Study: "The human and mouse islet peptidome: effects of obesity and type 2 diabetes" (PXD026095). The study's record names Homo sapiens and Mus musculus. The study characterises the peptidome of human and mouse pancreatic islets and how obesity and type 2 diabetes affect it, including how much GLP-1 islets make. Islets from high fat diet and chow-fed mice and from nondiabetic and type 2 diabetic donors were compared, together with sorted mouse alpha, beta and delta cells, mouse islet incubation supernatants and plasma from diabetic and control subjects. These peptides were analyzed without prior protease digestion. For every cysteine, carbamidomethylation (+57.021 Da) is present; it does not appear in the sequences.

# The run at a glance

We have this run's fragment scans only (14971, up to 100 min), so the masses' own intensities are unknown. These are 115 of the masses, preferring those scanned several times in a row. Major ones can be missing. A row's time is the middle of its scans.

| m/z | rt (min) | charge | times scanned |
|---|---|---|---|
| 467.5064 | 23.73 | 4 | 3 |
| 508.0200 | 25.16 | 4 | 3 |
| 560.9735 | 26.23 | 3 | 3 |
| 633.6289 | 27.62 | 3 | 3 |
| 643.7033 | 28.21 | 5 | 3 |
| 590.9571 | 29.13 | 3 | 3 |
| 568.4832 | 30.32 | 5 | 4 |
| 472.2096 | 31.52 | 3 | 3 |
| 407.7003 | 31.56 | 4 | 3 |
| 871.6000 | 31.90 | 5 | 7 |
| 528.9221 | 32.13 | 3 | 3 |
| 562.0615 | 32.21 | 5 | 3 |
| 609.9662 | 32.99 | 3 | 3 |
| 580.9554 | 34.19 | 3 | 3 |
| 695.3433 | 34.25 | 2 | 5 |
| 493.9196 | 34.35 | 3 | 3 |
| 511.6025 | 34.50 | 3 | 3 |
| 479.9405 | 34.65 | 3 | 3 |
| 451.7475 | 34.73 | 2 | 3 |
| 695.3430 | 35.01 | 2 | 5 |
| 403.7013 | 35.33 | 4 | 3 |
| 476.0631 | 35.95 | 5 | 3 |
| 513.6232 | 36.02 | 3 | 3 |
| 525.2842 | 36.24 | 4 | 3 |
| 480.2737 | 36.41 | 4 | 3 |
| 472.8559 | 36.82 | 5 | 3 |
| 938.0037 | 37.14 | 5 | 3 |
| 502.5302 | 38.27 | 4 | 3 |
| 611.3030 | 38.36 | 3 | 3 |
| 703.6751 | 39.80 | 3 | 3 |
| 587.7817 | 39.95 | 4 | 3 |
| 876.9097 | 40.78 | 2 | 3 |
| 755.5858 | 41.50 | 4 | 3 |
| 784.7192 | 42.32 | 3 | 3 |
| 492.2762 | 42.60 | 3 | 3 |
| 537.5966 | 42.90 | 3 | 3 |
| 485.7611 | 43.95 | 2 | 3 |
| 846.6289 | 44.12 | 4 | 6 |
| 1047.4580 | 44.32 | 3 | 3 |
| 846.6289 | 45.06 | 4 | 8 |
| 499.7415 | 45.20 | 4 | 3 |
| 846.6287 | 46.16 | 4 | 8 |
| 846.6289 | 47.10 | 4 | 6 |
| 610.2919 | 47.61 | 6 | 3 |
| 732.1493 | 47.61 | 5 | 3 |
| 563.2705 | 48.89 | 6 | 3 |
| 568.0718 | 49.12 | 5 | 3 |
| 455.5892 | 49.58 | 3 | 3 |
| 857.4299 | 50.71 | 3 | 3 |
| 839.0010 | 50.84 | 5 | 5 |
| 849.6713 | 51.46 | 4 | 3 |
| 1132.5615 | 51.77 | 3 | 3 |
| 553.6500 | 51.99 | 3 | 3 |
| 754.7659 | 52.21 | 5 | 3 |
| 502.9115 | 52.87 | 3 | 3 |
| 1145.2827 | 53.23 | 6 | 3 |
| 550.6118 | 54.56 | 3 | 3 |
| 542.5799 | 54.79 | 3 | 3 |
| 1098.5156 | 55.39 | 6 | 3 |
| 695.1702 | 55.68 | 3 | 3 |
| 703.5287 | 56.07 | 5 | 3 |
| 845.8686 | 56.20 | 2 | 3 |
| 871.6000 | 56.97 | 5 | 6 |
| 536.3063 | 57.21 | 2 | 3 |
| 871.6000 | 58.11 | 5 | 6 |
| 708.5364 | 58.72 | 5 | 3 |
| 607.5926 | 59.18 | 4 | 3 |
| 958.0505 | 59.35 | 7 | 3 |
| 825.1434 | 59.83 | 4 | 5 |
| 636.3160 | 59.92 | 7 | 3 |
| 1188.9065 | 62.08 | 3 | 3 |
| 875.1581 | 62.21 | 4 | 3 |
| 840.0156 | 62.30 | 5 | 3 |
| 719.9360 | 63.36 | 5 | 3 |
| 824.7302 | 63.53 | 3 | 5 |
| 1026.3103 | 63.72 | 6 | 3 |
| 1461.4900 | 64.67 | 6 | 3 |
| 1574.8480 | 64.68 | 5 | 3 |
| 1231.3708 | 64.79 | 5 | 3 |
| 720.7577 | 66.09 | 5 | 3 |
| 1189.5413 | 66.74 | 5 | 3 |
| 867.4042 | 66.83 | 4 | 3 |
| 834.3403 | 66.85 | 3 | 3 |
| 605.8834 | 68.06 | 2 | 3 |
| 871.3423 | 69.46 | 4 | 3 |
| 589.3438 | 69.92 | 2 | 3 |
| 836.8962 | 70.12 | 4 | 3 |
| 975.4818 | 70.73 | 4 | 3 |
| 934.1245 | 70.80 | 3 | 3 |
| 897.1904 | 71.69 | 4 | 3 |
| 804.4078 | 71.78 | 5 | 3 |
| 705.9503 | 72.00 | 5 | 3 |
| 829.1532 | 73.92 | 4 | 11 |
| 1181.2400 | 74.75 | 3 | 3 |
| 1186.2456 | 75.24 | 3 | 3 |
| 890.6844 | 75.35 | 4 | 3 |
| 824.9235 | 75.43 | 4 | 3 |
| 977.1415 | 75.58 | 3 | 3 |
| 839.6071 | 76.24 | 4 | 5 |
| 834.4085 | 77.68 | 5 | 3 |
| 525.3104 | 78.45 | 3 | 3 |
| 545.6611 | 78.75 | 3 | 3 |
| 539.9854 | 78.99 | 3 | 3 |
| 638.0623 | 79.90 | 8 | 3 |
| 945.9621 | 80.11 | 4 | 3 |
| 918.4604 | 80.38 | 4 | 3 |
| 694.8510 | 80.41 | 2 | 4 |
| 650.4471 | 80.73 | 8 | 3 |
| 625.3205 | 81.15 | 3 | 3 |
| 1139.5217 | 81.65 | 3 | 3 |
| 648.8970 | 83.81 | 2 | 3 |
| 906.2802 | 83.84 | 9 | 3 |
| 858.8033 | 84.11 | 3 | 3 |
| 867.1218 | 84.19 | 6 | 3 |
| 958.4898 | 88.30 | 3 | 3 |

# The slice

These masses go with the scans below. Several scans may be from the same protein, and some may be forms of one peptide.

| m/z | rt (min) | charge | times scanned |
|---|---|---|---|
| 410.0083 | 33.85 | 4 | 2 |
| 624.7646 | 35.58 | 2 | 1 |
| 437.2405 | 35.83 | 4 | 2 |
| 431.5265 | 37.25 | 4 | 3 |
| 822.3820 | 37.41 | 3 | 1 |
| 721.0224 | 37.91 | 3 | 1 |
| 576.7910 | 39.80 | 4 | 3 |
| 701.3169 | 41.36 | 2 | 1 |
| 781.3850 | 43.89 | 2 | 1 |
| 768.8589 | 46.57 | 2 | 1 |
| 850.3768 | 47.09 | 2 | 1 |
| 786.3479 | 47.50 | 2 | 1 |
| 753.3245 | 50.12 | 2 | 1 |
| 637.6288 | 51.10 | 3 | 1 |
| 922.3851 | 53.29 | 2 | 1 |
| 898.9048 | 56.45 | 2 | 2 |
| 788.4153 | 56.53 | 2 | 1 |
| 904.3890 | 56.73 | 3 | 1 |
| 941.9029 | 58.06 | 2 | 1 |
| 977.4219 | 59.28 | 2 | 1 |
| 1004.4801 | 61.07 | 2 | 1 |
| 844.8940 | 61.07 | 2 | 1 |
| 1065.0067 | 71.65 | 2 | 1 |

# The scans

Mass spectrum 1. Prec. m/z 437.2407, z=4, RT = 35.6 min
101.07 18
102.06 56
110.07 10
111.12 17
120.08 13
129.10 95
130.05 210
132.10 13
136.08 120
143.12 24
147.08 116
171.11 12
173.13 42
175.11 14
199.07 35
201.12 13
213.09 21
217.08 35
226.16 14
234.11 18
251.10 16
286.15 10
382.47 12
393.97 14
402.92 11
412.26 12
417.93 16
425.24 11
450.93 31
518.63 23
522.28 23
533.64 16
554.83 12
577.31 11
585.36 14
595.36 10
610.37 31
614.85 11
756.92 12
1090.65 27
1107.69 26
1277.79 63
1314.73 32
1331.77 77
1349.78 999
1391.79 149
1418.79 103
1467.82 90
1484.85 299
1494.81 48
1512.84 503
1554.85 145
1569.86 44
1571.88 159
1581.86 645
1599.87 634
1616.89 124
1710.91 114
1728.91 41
Fragment matches: imm Q at 101.07, a1 at 102.06, b1 at 130.05, imm Y at 136.08, y1 at 147.08, y2-NH3 at 217.08, y2 at 234.11, internal-YS at 251.10, b2 at 286.15, b10(3+) at 412.26, b12(2+) at 756.92, b11-H2O at 1331.77, b11 at 1349.78, a12 at 1484.85, b12 at 1512.84, a13 at 1571.88, b13-H2O at 1581.86, b13 at 1599.87, y13 at 1616.89
Best hit: (ac)-SRPVRNRKVVDYSQ, fairly confident
Protein: Nuclear ubiquitous casein and cyclin-dependent kinase substrate 1 (NUCKS1, Q9H1E3, Homo sapiens)

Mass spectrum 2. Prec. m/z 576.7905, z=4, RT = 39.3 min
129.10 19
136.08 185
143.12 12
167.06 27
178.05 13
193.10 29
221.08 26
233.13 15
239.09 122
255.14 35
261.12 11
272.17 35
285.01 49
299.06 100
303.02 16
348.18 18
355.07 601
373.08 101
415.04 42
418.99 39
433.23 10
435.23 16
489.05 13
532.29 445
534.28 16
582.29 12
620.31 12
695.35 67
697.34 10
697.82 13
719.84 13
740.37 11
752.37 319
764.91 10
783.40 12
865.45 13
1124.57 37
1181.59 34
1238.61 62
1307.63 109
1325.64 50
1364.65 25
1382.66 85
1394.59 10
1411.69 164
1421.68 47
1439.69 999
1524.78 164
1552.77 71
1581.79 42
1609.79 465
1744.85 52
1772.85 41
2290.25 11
Fragment matches: -
Best hit: no peptide assigned

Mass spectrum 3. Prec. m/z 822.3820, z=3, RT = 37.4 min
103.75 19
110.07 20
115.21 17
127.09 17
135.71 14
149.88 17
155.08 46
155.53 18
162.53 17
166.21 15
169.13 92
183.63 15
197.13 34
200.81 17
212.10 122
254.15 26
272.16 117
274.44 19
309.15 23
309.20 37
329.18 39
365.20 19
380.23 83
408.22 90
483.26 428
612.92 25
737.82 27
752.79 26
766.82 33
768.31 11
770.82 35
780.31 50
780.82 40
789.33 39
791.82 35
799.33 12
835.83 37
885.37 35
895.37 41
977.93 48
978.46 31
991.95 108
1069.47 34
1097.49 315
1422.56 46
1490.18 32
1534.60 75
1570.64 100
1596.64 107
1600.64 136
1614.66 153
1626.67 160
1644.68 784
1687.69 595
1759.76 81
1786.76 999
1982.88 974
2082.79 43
Fragment matches: imm H at 110.07, internal-PG-CO at 127.09, internal-PG at 155.08, internal-VP-CO at 169.13, internal-VP at 197.13, internal-PGG at 212.10, y3-H2O at 254.15, y3 at 272.16, internal-PGGP at 309.15, y4 at 329.18, internal-HQV at 365.20, internal-PVPGG at 408.22, y6 at 483.26, b14-NH3(2+) at 835.83, b15-NH3(2+) at 885.37, b17(2+) at 991.95, b20(2+) at 1097.49, b14 at 1687.69, b15 at 1786.76, b17 at 1982.88
Best hit: LSGERCDTCSQQHQVPVPGGPVG, fairly confident
Protein: Laminin subunit alpha-5 (LAMA5, O15230, Homo sapiens)

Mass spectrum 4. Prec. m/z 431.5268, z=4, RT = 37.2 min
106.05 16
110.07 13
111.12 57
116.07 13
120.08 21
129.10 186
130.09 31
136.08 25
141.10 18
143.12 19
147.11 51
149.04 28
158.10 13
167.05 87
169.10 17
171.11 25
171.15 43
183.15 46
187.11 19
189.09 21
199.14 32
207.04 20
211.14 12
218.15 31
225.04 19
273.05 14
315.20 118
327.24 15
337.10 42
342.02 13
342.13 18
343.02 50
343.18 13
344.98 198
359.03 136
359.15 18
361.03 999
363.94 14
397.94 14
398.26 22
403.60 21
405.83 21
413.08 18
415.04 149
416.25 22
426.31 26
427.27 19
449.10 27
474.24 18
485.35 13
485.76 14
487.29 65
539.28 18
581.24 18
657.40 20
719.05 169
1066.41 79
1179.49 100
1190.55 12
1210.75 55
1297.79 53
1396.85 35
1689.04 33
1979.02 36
Fragment matches: y1-H2O at 129.10, y1-NH3 at 130.09, y1 at 147.11, y3(2+) at 158.10, b2-NH3 at 211.14, y2 at 218.15, y3 at 315.20, b3 at 327.24, y4 at 416.25, b4 at 426.31, prec-NH3(4+) at 427.27, y5 at 487.29, y7 at 657.40, y12 at 1210.75, y13 at 1297.79, y14 at 1396.85
Best hit: KVVVSPTKKVAVATPAK, confident
Protein: Nucleolin (NCL, P19338, Homo sapiens)

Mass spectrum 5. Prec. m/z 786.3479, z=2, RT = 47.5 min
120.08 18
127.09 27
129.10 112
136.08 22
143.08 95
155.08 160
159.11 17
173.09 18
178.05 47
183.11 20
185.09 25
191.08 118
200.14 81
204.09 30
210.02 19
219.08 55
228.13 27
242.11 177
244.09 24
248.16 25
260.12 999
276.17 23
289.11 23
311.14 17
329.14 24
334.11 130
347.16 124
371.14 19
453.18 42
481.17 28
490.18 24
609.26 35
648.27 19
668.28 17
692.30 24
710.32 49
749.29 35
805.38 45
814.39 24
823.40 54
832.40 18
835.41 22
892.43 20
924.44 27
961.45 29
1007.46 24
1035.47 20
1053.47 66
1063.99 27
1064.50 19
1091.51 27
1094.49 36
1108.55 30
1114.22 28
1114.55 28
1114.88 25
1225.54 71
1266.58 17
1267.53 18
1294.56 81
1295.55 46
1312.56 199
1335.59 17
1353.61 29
Fragment matches: imm F at 120.08, internal-PG-CO at 127.09, internal-PG at 155.08, internal-SP at 185.09, a2 at 191.08, b2 at 219.08, y3-H2O at 242.11, y3 at 260.12, internal-FK at 276.17, y4-H2O at 329.14, b3 at 334.11, y4 at 347.16, a4 at 453.18, b4 at 481.17, b5 at 609.26, b12-NH3(2+) at 648.27, b6-H2O at 692.30, b6 at 710.32, y8 at 749.29, b7-H2O at 805.38, b7 at 823.40, b8 at 924.44, b9-H2O at 1035.47, b9 at 1053.47, y11 at 1091.51, b11 at 1225.54, b12-H2O at 1294.56, b12-NH3 at 1295.55, b12 at 1312.56, y13-H2O at 1335.59, y13 at 1353.61
Best hit: SMDFKTLTEGDSPGS, confident
Protein: Transmembrane ascorbate-dependent reductase CYB561 (CYB561, P49447, Homo sapiens)

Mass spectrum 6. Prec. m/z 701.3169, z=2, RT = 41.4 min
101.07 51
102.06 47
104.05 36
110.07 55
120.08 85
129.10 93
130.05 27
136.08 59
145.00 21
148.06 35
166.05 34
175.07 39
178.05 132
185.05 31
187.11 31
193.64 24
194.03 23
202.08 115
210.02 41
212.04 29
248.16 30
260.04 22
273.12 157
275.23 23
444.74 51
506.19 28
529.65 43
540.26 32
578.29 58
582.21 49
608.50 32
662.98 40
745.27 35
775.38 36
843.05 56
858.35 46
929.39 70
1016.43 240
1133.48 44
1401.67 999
Fragment matches: imm Y at 136.08, b2-NH3 at 185.05, b2 at 202.08, b3 at 273.12, y4 at 582.21, y5 at 745.27, y6 at 858.35, y7 at 929.39, y8 at 1016.43
Best hit: SNAISALYCRCS, confident
Protein: Syncollin (SYCN, Q0VAF6, Homo sapiens)

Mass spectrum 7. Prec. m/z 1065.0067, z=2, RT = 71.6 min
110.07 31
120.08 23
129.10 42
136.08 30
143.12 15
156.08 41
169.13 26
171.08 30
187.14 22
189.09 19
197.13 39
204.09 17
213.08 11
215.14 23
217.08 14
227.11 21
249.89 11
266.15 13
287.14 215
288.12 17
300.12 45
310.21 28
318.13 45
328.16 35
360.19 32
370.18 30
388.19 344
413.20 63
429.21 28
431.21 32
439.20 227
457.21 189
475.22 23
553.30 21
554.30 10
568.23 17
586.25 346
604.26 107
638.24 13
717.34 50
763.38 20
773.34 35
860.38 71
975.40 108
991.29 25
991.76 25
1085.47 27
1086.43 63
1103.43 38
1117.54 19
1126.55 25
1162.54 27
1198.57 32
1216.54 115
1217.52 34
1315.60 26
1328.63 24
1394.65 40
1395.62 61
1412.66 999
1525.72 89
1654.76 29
Fragment matches: imm H at 110.07, y1 at 156.08, internal-PV-CO at 169.13, internal-TS-H2O at 171.08, internal-IT-CO at 187.14, internal-TS at 189.09, internal-PV at 197.13, internal-IT at 215.14, internal-SE at 217.08, y2 at 227.11, b2 at 287.14, internal-TSE-H2O at 300.12, internal-LPV at 310.21, internal-TSE at 318.13, y3 at 328.16, a3 at 360.19, b3-H2O at 370.18, b3 at 388.19, y4 at 429.21, internal-ITSE at 431.21, b4-H2O at 457.21, b4 at 475.22, b5-H2O at 586.25, b5 at 604.26, b6 at 717.34, y14(2+) at 763.38, y7 at 773.34, y8 at 860.38, y9 at 975.40, y10-NH3 at 1086.43, y11 at 1216.54, y12 at 1315.60, y13-H2O at 1394.65, y13-NH3 at 1395.62, y13 at 1412.66
Best hit: (ac)-MITSELPVLQDSTNETTAH, confident
Protein: Cohesin subunit SA-1 (STAG1, Q8WVM7, Homo sapiens)

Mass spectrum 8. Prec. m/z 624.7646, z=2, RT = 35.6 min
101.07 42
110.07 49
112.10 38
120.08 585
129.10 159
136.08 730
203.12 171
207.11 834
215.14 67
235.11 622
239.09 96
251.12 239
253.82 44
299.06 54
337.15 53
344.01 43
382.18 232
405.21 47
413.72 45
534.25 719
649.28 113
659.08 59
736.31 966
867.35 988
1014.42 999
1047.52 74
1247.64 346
Fragment matches: imm F at 120.08, imm Y at 136.08, a2 at 207.11, b2 at 235.11, b3 at 382.18, y4 at 534.25, y5 at 649.28, y6 at 736.31, y7 at 867.35, y8 at 1014.42
Best hit: AYFMSDTREE, confident
Protein: Secretogranin-1 (CHGB, P05060, Homo sapiens)

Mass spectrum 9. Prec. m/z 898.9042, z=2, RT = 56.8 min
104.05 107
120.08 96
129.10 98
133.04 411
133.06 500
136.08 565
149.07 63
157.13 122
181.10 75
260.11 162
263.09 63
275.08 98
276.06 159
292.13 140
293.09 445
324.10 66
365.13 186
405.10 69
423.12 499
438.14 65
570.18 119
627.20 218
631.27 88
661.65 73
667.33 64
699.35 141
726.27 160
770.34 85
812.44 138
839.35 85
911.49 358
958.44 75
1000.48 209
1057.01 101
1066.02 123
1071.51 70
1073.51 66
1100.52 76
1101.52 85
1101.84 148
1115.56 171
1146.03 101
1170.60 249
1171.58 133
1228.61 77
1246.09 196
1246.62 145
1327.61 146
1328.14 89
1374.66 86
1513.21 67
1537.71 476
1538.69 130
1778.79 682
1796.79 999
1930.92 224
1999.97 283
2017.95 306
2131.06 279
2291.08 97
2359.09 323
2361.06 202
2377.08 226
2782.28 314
Fragment matches: imm M at 104.05, imm F at 120.08, imm C(cam) at 133.04, b2 at 260.11, y2 at 263.09, y3-H2O at 405.10, y3 at 423.12, y4 at 570.18, y5 at 627.20, y6 at 726.27, y7 at 839.35, b8 at 958.44, b9 at 1071.51, b10 at 1170.60, b12 at 1374.66, y13 at 1537.71, prec at 1796.79
Best hit: MQPKEICALVGFCDE, confident
Protein: Prosaposin (PSAP, P07602, Homo sapiens)

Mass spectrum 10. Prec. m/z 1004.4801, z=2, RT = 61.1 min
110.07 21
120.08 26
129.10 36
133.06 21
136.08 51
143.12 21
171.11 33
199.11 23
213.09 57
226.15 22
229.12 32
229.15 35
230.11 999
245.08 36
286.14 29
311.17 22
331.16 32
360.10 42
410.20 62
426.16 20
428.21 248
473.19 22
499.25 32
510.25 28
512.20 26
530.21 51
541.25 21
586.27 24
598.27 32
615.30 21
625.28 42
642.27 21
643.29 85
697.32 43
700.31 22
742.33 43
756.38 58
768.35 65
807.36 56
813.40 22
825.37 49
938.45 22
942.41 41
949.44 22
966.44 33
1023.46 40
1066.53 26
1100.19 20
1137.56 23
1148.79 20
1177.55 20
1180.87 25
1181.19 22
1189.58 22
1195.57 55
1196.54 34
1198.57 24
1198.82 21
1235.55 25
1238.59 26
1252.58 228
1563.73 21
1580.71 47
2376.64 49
Fragment matches: y1 at 133.06, a2 at 143.12, b2 at 171.11, internal-PT at 199.11, y2-NH3 at 213.09, internal-LD at 229.12, y2 at 230.11, internal-DE at 245.08, b3 at 286.14, internal-GPGV at 311.17, y3 at 331.16, internal-DED at 360.10, y4-H2O at 410.20, y4 at 428.21, internal-LDED at 473.19, y5 at 499.25, b5-H2O at 512.20, b5 at 530.21, a6 at 615.30, b6-H2O at 625.28, b6 at 643.29, y8 at 742.33, b7 at 756.38, b8 at 813.40, y10 at 942.41, y11-H2O at 1023.46, b11 at 1066.53, b12 at 1137.56, y13-H2O at 1177.55, y13 at 1195.57, y14-NH3 at 1235.55, y14 at 1252.58
Best hit: GLDEDLLGPGVAEGEGAPTPN, confident
Protein: Phosphatidylserine synthase 2 (PTDSS2, Q9BVG9, Homo sapiens)

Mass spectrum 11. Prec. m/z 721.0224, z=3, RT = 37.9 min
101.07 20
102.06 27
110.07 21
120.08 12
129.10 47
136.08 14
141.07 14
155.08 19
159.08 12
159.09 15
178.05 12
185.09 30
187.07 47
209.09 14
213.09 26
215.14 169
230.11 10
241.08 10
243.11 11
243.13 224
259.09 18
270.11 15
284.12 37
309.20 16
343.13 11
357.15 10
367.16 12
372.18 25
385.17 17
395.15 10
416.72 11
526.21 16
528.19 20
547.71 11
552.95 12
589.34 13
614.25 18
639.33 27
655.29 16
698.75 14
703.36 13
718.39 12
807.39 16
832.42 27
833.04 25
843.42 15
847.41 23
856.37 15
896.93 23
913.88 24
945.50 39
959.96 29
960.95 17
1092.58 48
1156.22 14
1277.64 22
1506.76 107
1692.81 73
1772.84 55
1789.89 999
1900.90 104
Fragment matches: imm Q at 101.07, imm E at 102.06, imm F at 120.08, internal-PG at 155.08, y2-H2O at 159.08, internal-GE at 187.07, a2 at 215.14, internal-TQ at 230.11, internal-EE-H2O at 241.08, b2 at 243.13, internal-EE at 259.09, internal-EPG at 284.12, b3 at 372.18, internal-PGET at 385.17, y7(2+) at 416.72, y5 at 589.34, y11(2+) at 639.33, b6 at 655.29, y12(2+) at 703.36, y6 at 718.39, y7 at 832.42, y8 at 945.50, y17(2+) at 959.96, y9 at 1092.58, y11 at 1277.64, y13 at 1506.76, y15 at 1692.81, y16-NH3 at 1772.84, y16 at 1789.89, y17-H2O at 1900.90
Best hit: LEEPGETQNAFLNERKQAS, confident
Protein: Secretogranin-1 (CHGB, P05060, Homo sapiens)

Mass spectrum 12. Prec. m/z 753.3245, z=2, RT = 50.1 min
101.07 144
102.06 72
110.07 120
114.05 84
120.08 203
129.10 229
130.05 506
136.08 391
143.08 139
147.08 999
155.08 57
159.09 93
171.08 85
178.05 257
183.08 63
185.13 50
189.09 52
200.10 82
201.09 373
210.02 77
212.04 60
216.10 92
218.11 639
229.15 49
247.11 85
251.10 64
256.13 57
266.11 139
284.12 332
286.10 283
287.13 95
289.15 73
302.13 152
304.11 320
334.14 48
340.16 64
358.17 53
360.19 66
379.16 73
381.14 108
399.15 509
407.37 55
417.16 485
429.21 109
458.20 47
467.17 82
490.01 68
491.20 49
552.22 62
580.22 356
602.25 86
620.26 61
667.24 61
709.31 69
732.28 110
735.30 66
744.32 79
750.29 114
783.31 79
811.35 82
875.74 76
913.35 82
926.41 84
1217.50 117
Fragment matches: imm Q at 101.07, b1 at 114.05, y1-NH3 at 130.05, imm Y at 136.08, internal-AA at 143.08, y1 at 147.08, internal-ST-H2O at 171.08, b2-H2O at 183.08, internal-ST at 189.09, y2-H2O at 200.10, b2 at 201.09, internal-SQ at 216.10, y2 at 218.11, internal-YS at 251.10, b3-H2O at 284.12, internal-STD-H2O at 286.10, internal-SQA at 287.13, y3 at 289.15, b3 at 302.13, internal-STD at 304.11, internal-SQAA at 358.17, y4 at 360.19, internal-YSQ at 379.16, b4-H2O at 399.15, b4 at 417.16, internal-STDY at 467.17, a5 at 552.22, b5 at 580.22, prec-H2O(2+) at 744.32, b7-H2O at 750.29, b8-H2O at 913.35, y9 at 926.41, b11 at 1217.50
Best hit: (ac)-ASTDYSTYSQAAAQ, confident
Protein: RNA-binding protein EWS (EWSR1, Q01844, Homo sapiens)

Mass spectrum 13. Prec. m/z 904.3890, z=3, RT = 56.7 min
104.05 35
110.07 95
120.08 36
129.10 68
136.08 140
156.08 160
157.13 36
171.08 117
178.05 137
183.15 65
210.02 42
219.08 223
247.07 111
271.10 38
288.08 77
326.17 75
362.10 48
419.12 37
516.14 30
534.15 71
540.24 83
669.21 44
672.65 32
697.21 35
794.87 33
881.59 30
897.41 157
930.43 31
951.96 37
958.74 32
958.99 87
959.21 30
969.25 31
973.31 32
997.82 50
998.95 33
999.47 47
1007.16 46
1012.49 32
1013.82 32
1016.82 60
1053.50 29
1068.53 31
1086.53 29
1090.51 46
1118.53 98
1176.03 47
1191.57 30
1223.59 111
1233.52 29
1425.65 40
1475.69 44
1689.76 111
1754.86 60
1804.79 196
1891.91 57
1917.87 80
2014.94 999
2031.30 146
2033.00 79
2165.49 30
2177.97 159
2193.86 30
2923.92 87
Fragment matches: imm M at 104.05, imm H at 110.07, imm Y at 136.08, y1 at 156.08, a2 at 219.08, b2 at 247.07, y2 at 271.10, internal-DGD at 288.08, internal-PID at 326.17, b3 at 362.10, b4 at 419.12, b5-H2O at 516.14, b5 at 534.15, y5 at 540.24, a6 at 669.21, b6 at 697.21, y14(2+) at 794.87, y8 at 897.41, y18-H2O(2+) at 998.95, y18-NH3(2+) at 999.47, y9 at 1053.50, y11 at 1223.59, y13 at 1425.65, y15 at 1689.76, y16 at 1804.79, y17 at 1917.87, y18 at 2014.94, y19 at 2177.97
Best hit: DMDGDYPIDTYSDGLRPPYPTADH, confident
Protein: Junction plakoglobin (JUP, P14923, Homo sapiens)

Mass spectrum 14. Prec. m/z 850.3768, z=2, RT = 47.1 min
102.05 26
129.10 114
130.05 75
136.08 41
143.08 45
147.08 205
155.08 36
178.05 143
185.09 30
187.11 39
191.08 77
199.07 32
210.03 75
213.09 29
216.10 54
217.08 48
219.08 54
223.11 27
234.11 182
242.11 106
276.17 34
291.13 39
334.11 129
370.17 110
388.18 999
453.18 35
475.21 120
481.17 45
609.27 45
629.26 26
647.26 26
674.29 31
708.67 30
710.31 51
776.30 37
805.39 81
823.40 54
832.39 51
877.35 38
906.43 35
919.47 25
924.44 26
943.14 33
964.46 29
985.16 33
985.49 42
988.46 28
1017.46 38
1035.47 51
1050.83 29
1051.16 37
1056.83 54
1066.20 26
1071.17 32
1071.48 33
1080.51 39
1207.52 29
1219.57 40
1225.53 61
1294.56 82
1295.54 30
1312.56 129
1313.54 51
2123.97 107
Against scan 5, this peptide measures about 128.06 Da heavier. Shared peaks include scan 5's b3, b4, b5, b6, b7, b8, b11 and b12. Shifted by that mass: scan 5's y3 to 388.18 (y4 here), y4 to 475.21 (y5 here), y8 to 877.35 (y9 here), y11 to 1219.57 (y12 here).
Fragment matches: imm E at 102.05, y1-NH3 at 130.05, y1 at 147.08, internal-PG at 155.08, internal-SP at 185.09, a2 at 191.08, y2-H2O at 216.10, y2-NH3 at 217.08, b2 at 219.08, y2 at 234.11, internal-SPG at 242.11, internal-FK at 276.17, y3 at 291.13, b3 at 334.11, y4-H2O at 370.17, y4 at 388.18, a4 at 453.18, y5 at 475.21, b4 at 481.17, b5 at 609.27, y7-H2O at 629.26, y7 at 647.26, b6 at 710.31, y8 at 776.30, b7-H2O at 805.39, b7 at 823.40, y9 at 877.35, b8-H2O at 906.43, b8 at 924.44, b9-H2O at 1035.47, b11-H2O at 1207.52, y12 at 1219.57, b11 at 1225.53, b12-H2O at 1294.56, b12-NH3 at 1295.54, b12 at 1312.56
Best hit: SMDFKTLTEGDSPGSQ, confident
Protein: Transmembrane ascorbate-dependent reductase CYB561 (CYB561, P49447, Homo sapiens)

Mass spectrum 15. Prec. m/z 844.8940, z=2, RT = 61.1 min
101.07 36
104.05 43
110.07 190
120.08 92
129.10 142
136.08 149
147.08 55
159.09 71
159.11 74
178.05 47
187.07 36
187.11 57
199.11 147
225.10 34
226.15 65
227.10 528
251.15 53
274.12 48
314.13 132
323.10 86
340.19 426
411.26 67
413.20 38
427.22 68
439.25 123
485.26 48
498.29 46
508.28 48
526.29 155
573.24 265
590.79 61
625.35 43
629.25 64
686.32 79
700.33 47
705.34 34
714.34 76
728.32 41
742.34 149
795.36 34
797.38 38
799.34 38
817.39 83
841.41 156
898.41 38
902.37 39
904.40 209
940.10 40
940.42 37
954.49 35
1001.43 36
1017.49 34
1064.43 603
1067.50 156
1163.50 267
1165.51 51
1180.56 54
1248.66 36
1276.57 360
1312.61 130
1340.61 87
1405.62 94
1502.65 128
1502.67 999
Fragment matches: imm M at 104.05, imm H at 110.07, a2 at 159.11, b2 at 187.11, internal-PE-CO at 199.11, internal-PE at 227.10, internal-LH at 251.15, internal-LC at 274.12, internal-SPE at 314.13, y3 at 323.10, internal-PEL at 340.19, b4 at 413.20, internal-SPEL at 427.22, internal-PELV at 439.25, a5 at 498.29, b5-H2O at 508.28, b5 at 526.29, y5 at 573.24, b6 at 625.35, y6 at 686.32, y14(2+) at 795.36, y8 at 904.40, y9 at 1064.43, y10 at 1163.50, y11 at 1276.57, y12 at 1405.62, y13 at 1502.67
Best hit: VSPELVCSMLHLCSG, confident
Protein: Prosaposin (PSAP, P07602, Homo sapiens)

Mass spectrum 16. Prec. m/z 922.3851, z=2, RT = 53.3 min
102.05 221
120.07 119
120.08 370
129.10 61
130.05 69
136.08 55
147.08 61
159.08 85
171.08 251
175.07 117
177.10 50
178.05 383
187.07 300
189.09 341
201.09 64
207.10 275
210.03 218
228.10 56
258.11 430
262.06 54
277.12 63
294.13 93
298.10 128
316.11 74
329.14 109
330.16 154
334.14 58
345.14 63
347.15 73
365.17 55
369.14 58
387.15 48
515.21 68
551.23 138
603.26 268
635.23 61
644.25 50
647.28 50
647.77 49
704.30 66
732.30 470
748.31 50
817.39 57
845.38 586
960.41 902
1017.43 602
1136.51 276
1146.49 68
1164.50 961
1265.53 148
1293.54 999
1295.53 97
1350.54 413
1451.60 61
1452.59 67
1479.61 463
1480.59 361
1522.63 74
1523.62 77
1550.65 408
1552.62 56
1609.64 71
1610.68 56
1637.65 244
Fragment matches: y1-H2O at 102.05, y1 at 120.07, imm F at 120.08, internal-SS-CO at 147.08, internal-AS at 159.08, internal-SS at 175.07, internal-GE at 187.07, y2-H2O at 189.09, internal-EA at 201.09, y2 at 207.10, internal-GEA at 258.11, internal-FE at 277.12, y3 at 294.13, internal-GEE-H2O at 298.10, internal-GEE at 316.11, b2 at 330.16, internal-GFE at 334.14, internal-GEAS at 345.14, y4-H2O at 347.15, y4 at 365.17, internal-EGEA at 387.15, y6 at 551.23, b5 at 603.26, b11(2+) at 647.28, a6 at 704.30, b6 at 732.30, a7 at 817.39, b7 at 845.38, b8 at 960.41, b9 at 1017.43, a10 at 1136.51, b10-H2O at 1146.49, b10 at 1164.50, b11 at 1293.54, a13 at 1451.60, b13 at 1479.61, b14 at 1550.65
Best hit: (ac)-MRSGEELDGFEGEASST, confident
Protein: CKLF-like MARVEL transmembrane domain-containing protein 4 (CMTM4, Q8IZR5, Homo sapiens)

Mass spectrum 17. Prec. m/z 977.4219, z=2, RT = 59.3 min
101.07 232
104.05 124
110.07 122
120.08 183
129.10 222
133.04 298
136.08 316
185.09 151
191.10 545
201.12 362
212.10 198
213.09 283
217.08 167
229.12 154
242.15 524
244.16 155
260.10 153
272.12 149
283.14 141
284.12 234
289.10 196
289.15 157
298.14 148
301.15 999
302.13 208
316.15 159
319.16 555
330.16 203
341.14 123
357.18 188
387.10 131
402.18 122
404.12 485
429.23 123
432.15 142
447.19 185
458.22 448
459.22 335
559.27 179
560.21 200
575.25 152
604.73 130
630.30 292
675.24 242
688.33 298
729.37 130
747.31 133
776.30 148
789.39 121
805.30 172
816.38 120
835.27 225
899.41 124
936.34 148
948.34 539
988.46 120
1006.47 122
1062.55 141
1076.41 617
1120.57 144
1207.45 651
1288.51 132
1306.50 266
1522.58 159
Fragment matches: imm Q at 101.07, imm M at 104.05, imm C(cam) at 133.04, y2 at 191.10, internal-VT at 201.12, internal-TD at 217.08, internal-DI at 229.12, internal-IQ at 242.15, internal-VC at 260.10, b3 at 272.12, internal-CQ at 289.10, internal-VTD-H2O at 298.14, y3-H2O at 301.15, y3-NH3 at 302.13, internal-VTD at 316.15, y3 at 319.16, internal-TDI at 330.16, internal-DIQ at 357.18, internal-CIQ at 402.18, internal-CQD at 404.12, internal-VTDI at 429.23, b4 at 432.15, internal-MVTD at 447.19, internal-TDIQ at 458.22, b5 at 560.21, y6-H2O at 630.30, b6 at 675.24, y7-H2O at 729.37, b7 at 835.27, b8 at 948.34, y9-H2O at 988.46, y9 at 1006.47, b9 at 1076.41, b10 at 1207.45, b11-H2O at 1288.51, b11 at 1306.50, b13 at 1522.58
Best hit: GDVCQDCIQMVTDIQTA, confident
Protein: Prosaposin (PSAP, P07602, Homo sapiens)

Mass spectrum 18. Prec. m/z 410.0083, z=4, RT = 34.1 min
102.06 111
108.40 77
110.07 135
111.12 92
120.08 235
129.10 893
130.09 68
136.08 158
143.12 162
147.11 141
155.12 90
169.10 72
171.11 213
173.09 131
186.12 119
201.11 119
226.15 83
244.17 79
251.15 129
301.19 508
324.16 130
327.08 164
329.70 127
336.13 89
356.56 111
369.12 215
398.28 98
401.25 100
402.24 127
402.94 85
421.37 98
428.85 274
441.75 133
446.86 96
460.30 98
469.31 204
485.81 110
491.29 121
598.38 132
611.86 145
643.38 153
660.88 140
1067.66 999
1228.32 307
Fragment matches: y1-H2O at 129.10, y1-NH3 at 130.09, y1 at 147.11, y2-H2O at 186.12, b5-H2O(2+) at 226.15, y3 at 301.19, y11(3+) at 356.56, b4 at 398.28, y4 at 402.24, b5 at 469.31, y10(2+) at 485.81, y13-NH3(2+) at 611.86, y7 at 643.38, y11 at 1067.66
Best hit: KVAVATPAKKAAVTPGK, confident
Protein: Nucleolin (NCL, P19338, Homo sapiens)

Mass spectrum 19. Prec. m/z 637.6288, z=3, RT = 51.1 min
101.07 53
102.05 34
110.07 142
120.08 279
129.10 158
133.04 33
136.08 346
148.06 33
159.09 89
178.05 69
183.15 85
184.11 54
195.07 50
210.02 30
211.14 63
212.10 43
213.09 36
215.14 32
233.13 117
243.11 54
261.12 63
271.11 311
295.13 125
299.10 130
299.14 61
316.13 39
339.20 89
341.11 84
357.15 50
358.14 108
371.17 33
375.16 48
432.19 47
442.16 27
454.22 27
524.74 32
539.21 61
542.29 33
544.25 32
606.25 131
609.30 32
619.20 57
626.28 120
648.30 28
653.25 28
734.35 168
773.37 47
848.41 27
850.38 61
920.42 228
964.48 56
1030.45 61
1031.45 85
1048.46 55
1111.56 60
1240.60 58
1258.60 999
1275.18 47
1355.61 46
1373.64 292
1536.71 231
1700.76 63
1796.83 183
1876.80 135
Fragment matches: imm E at 102.05, imm H at 110.07, imm F at 120.08, imm Y at 136.08, y1 at 148.06, imm W at 159.09, internal-PL-CO at 183.15, a2 at 184.11, b2-NH3 at 195.07, internal-PL at 211.14, b2 at 212.10, internal-DP at 213.09, internal-PY-CO at 233.13, internal-PY at 261.12, y2 at 295.13, internal-PLQ at 339.20, b3-H2O at 357.15, b3-NH3 at 358.14, b3 at 375.16, y3 at 432.19, internal-YYD at 442.16, internal-DPLQ at 454.22, y8(2+) at 524.74, internal-PYYD at 539.21, y5 at 606.25, b5 at 653.25, y6 at 734.35, y13(2+) at 850.38, y7 at 920.42, y8-H2O at 1030.45, y8-NH3 at 1031.45, y10-H2O at 1240.60, y10 at 1258.60, y11 at 1373.64, y12 at 1536.71, y14 at 1796.83
Best hit: NPYYDPLQWKSSHFE, confident
Protein: Secretogranin-1 (CHGB, P05060, Homo sapiens)

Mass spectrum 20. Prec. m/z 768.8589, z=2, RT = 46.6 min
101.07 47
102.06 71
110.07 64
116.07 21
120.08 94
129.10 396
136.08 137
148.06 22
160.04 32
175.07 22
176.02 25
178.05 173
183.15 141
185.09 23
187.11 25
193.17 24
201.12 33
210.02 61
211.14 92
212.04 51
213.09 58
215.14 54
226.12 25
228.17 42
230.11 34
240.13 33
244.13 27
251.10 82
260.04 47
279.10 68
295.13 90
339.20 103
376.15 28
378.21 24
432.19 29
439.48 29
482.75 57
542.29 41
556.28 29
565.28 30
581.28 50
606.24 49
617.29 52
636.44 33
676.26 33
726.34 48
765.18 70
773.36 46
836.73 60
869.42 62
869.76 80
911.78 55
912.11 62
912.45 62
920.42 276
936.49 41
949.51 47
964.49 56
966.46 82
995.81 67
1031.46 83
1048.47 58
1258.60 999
Compared with scan 19, this peptide measures about 374.16 Da lighter. Recurring here: that scan's y1, y2, y3, y5, y7 and y10. Moved by the same mass: scan 19's b5 to 279.10 (b2 here).
Fragment matches: imm Q at 101.07, imm E at 102.06, imm H at 110.07, imm F at 120.08, imm Y at 136.08, y1 at 148.06, internal-SS at 175.07, internal-PL-CO at 183.15, internal-DP-CO at 185.09, internal-PL at 211.14, internal-DP at 213.09, a2 at 251.10, b2 at 279.10, y2 at 295.13, internal-PLQ at 339.20, b3 at 376.15, y3 at 432.19, y9(2+) at 581.28, y5 at 606.24, b5 at 617.29, y7 at 920.42, y8-NH3 at 1031.46, y8 at 1048.47, y10 at 1258.60
Best hit: YDPLQWKSSHFE, confident
Protein: Secretogranin-1 (CHGB, P05060, Homo sapiens)

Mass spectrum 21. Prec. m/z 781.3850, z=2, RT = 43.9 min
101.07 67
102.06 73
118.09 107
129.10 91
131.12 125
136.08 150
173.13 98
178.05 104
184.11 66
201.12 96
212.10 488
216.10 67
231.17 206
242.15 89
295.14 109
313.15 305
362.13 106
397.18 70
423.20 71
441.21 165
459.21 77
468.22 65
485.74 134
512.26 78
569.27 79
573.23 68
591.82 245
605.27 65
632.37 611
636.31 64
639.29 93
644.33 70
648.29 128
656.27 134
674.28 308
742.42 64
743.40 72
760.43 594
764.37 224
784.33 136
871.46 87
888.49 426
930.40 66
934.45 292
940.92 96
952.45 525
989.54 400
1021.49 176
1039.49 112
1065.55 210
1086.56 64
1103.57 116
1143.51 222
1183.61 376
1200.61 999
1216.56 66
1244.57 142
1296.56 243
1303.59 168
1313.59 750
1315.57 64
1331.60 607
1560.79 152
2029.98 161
Fragment matches: imm Q at 101.07, y1 at 118.09, imm Y at 136.08, internal-SI-CO at 173.13, internal-PN-CO at 184.11, internal-SI at 201.12, internal-PN at 212.10, internal-NT at 216.10, y2 at 231.17, internal-PNT-H2O at 295.14, internal-PNT at 313.15, b3 at 362.13, internal-PNTQ at 441.21, internal-PNTQQ at 569.27, b5 at 573.23, y11-H2O(2+) at 591.82, y6 at 632.37, y12(2+) at 644.33, b6-H2O at 656.27, b6 at 674.28, y7-H2O at 742.42, y7-NH3 at 743.40, y7 at 760.43, b7-H2O at 784.33, y8-NH3 at 871.46, y8 at 888.49, b8 at 930.40, y9 at 989.54, y10-NH3 at 1086.56, y10 at 1103.57, b10 at 1143.51, y11-NH3 at 1183.61, b11 at 1244.57, b12-H2O at 1313.59, b12 at 1331.60
Best hit: (pyro)-QYSPNTQQGRTSIV, confident
Protein: Pancreatic alpha-amylase (AMY2A, P04746, Homo sapiens) (or a close relative)

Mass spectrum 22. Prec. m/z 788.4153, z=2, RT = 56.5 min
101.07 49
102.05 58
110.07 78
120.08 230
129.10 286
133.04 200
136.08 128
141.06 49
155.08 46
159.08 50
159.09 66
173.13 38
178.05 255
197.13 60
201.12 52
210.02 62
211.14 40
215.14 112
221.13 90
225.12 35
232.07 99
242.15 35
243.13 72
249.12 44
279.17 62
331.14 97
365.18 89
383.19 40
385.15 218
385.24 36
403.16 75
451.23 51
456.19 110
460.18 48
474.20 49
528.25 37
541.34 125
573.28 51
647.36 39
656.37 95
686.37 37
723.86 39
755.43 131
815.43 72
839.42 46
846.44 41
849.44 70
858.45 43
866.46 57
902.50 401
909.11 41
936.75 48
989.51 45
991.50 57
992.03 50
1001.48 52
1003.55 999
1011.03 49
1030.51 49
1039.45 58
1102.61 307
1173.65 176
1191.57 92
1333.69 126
Fragment matches: a1 at 102.05, imm F at 120.08, imm C(cam) at 133.04, internal-VT-CO at 173.13, internal-PV at 197.13, internal-VT at 201.12, a2 at 215.14, internal-TF-CO at 221.13, b2-H2O at 225.12, internal-CA at 232.07, b2 at 243.13, internal-TF at 249.12, internal-CAV at 331.14, b3-H2O at 385.15, y4 at 385.24, b3 at 403.16, b4-H2O at 456.19, b4 at 474.20, y5 at 541.34, y6 at 656.37, y7 at 755.43, y8 at 902.50, y9 at 1003.55, y10 at 1102.61, y11 at 1173.65, b10 at 1191.57, y12 at 1333.69
Best hit: ELCAVTFVDRPVIG, confident
Protein: Beta-galactosidase (GLB1, P16278, Homo sapiens)

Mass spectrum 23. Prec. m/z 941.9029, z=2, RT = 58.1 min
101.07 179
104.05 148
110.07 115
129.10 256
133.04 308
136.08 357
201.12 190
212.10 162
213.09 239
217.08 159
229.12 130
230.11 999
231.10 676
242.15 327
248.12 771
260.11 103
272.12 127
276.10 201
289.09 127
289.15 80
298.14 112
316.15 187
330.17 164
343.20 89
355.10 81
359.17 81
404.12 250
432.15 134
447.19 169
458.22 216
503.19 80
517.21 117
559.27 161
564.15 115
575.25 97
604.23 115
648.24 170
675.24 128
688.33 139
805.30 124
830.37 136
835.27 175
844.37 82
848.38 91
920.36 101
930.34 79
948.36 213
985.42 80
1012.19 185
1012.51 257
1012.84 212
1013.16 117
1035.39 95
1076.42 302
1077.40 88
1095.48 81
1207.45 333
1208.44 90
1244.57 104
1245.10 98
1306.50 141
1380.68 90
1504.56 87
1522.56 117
Against scan 17, this peptide measures about 71.04 Da lighter. Shared peaks include scan 17's b3, b4, b6, b7, b8, b9, b10 and b11. Moved by the same mass: scan 17's y3 to 248.12 (y2 here).
Fragment matches: imm M at 104.05, imm C(cam) at 133.04, internal-VT at 201.12, internal-TD at 217.08, internal-DI at 229.12, y2-H2O at 230.11, y2-NH3 at 231.10, internal-IQ at 242.15, y2 at 248.12, internal-VC at 260.11, b3 at 272.12, internal-CQ at 289.09, internal-VTD-H2O at 298.14, internal-VTD at 316.15, internal-TDI at 330.17, y3-H2O at 343.20, internal-QMV at 359.17, b4 at 432.15, internal-MVTD at 447.19, y4-H2O at 458.22, internal-DVCQ at 503.19, internal-QDCI at 517.21, y5-H2O at 559.27, internal-CQDC at 564.15, b6 at 675.24, b7 at 835.27, a8 at 920.36, b8-H2O at 930.34, b8 at 948.36, b9 at 1076.42, b10 at 1207.45, b11 at 1306.50, b13-H2O at 1504.56
Best hit: GDVCQDCIQMVTDIQT, confident
Protein: Prosaposin (PSAP, P07602, Homo sapiens)

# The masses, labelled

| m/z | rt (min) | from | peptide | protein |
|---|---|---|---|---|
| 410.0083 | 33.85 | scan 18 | KVAVATPAKKAAVTPGK | NCL |
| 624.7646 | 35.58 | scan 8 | AYFMSDTREE | CHGB |
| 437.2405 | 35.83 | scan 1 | (ac)-SRPVRNRKVVDYSQ | NUCKS1 |
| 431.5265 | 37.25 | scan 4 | KVVVSPTKKVAVATPAK | NCL |
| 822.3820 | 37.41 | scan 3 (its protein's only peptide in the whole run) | LSGERCDTCSQQHQVPVPGGPVG | LAMA5 (rests on one peptide) |
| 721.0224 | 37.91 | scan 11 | LEEPGETQNAFLNERKQAS | CHGB |
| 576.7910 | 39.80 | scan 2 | not assigned | - |
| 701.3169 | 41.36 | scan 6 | SNAISALYCRCS | SYCN |
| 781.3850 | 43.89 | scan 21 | (pyro)-QYSPNTQQGRTSIV | AMY2A (or a close relative) |
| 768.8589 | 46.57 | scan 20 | YDPLQWKSSHFE | CHGB |
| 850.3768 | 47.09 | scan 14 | SMDFKTLTEGDSPGSQ | CYB561 |
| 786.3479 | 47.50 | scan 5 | SMDFKTLTEGDSPGS | CYB561 |
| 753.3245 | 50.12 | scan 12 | (ac)-ASTDYSTYSQAAAQ | EWSR1 |
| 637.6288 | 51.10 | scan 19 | NPYYDPLQWKSSHFE | CHGB |
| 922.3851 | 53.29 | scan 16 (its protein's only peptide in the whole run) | (ac)-MRSGEELDGFEGEASST | CMTM4 (rests on one peptide) |
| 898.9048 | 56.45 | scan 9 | MQPKEICALVGFCDE | PSAP |
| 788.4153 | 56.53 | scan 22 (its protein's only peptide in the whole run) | ELCAVTFVDRPVIG | GLB1 (rests on one peptide) |
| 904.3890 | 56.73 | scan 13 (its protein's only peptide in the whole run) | DMDGDYPIDTYSDGLRPPYPTADH | JUP (rests on one peptide) |
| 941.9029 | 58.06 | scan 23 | GDVCQDCIQMVTDIQT | PSAP |
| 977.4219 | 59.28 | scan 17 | GDVCQDCIQMVTDIQTA | PSAP |
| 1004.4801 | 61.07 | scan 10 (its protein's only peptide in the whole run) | GLDEDLLGPGVAEGEGAPTPN | PTDSS2 (rests on one peptide) |
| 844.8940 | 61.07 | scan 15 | VSPELVCSMLHLCSG | PSAP |
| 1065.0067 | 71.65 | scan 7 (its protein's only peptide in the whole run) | (ac)-MITSELPVLQDSTNETTAH | STAG1 (rests on one peptide) |

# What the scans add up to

- Scans 4 and 18: 2 peptides of Nucleolin (NCL, P19338, Homo sapiens). These scans cover residues 63-87 of its 710 residues.
- Scans 5 and 14: 2 peptides of Transmembrane ascorbate-dependent reductase CYB561 (CYB561, P49447, Homo sapiens). These scans cover residues 236-251 of its 251 residues.
- Scans 8, 11, 19 and 20: 4 peptides of Secretogranin-1 (CHGB, P05060, Homo sapiens). These scans cover residues 188-206, 428-437 and 523-537 of its 677 residues.
- Scans 9, 15, 17 and 23: 4 peptides of Prosaposin (PSAP, P07602, Homo sapiens). These scans cover residues 195-211, 259-273 and 376-390 of its 524 residues.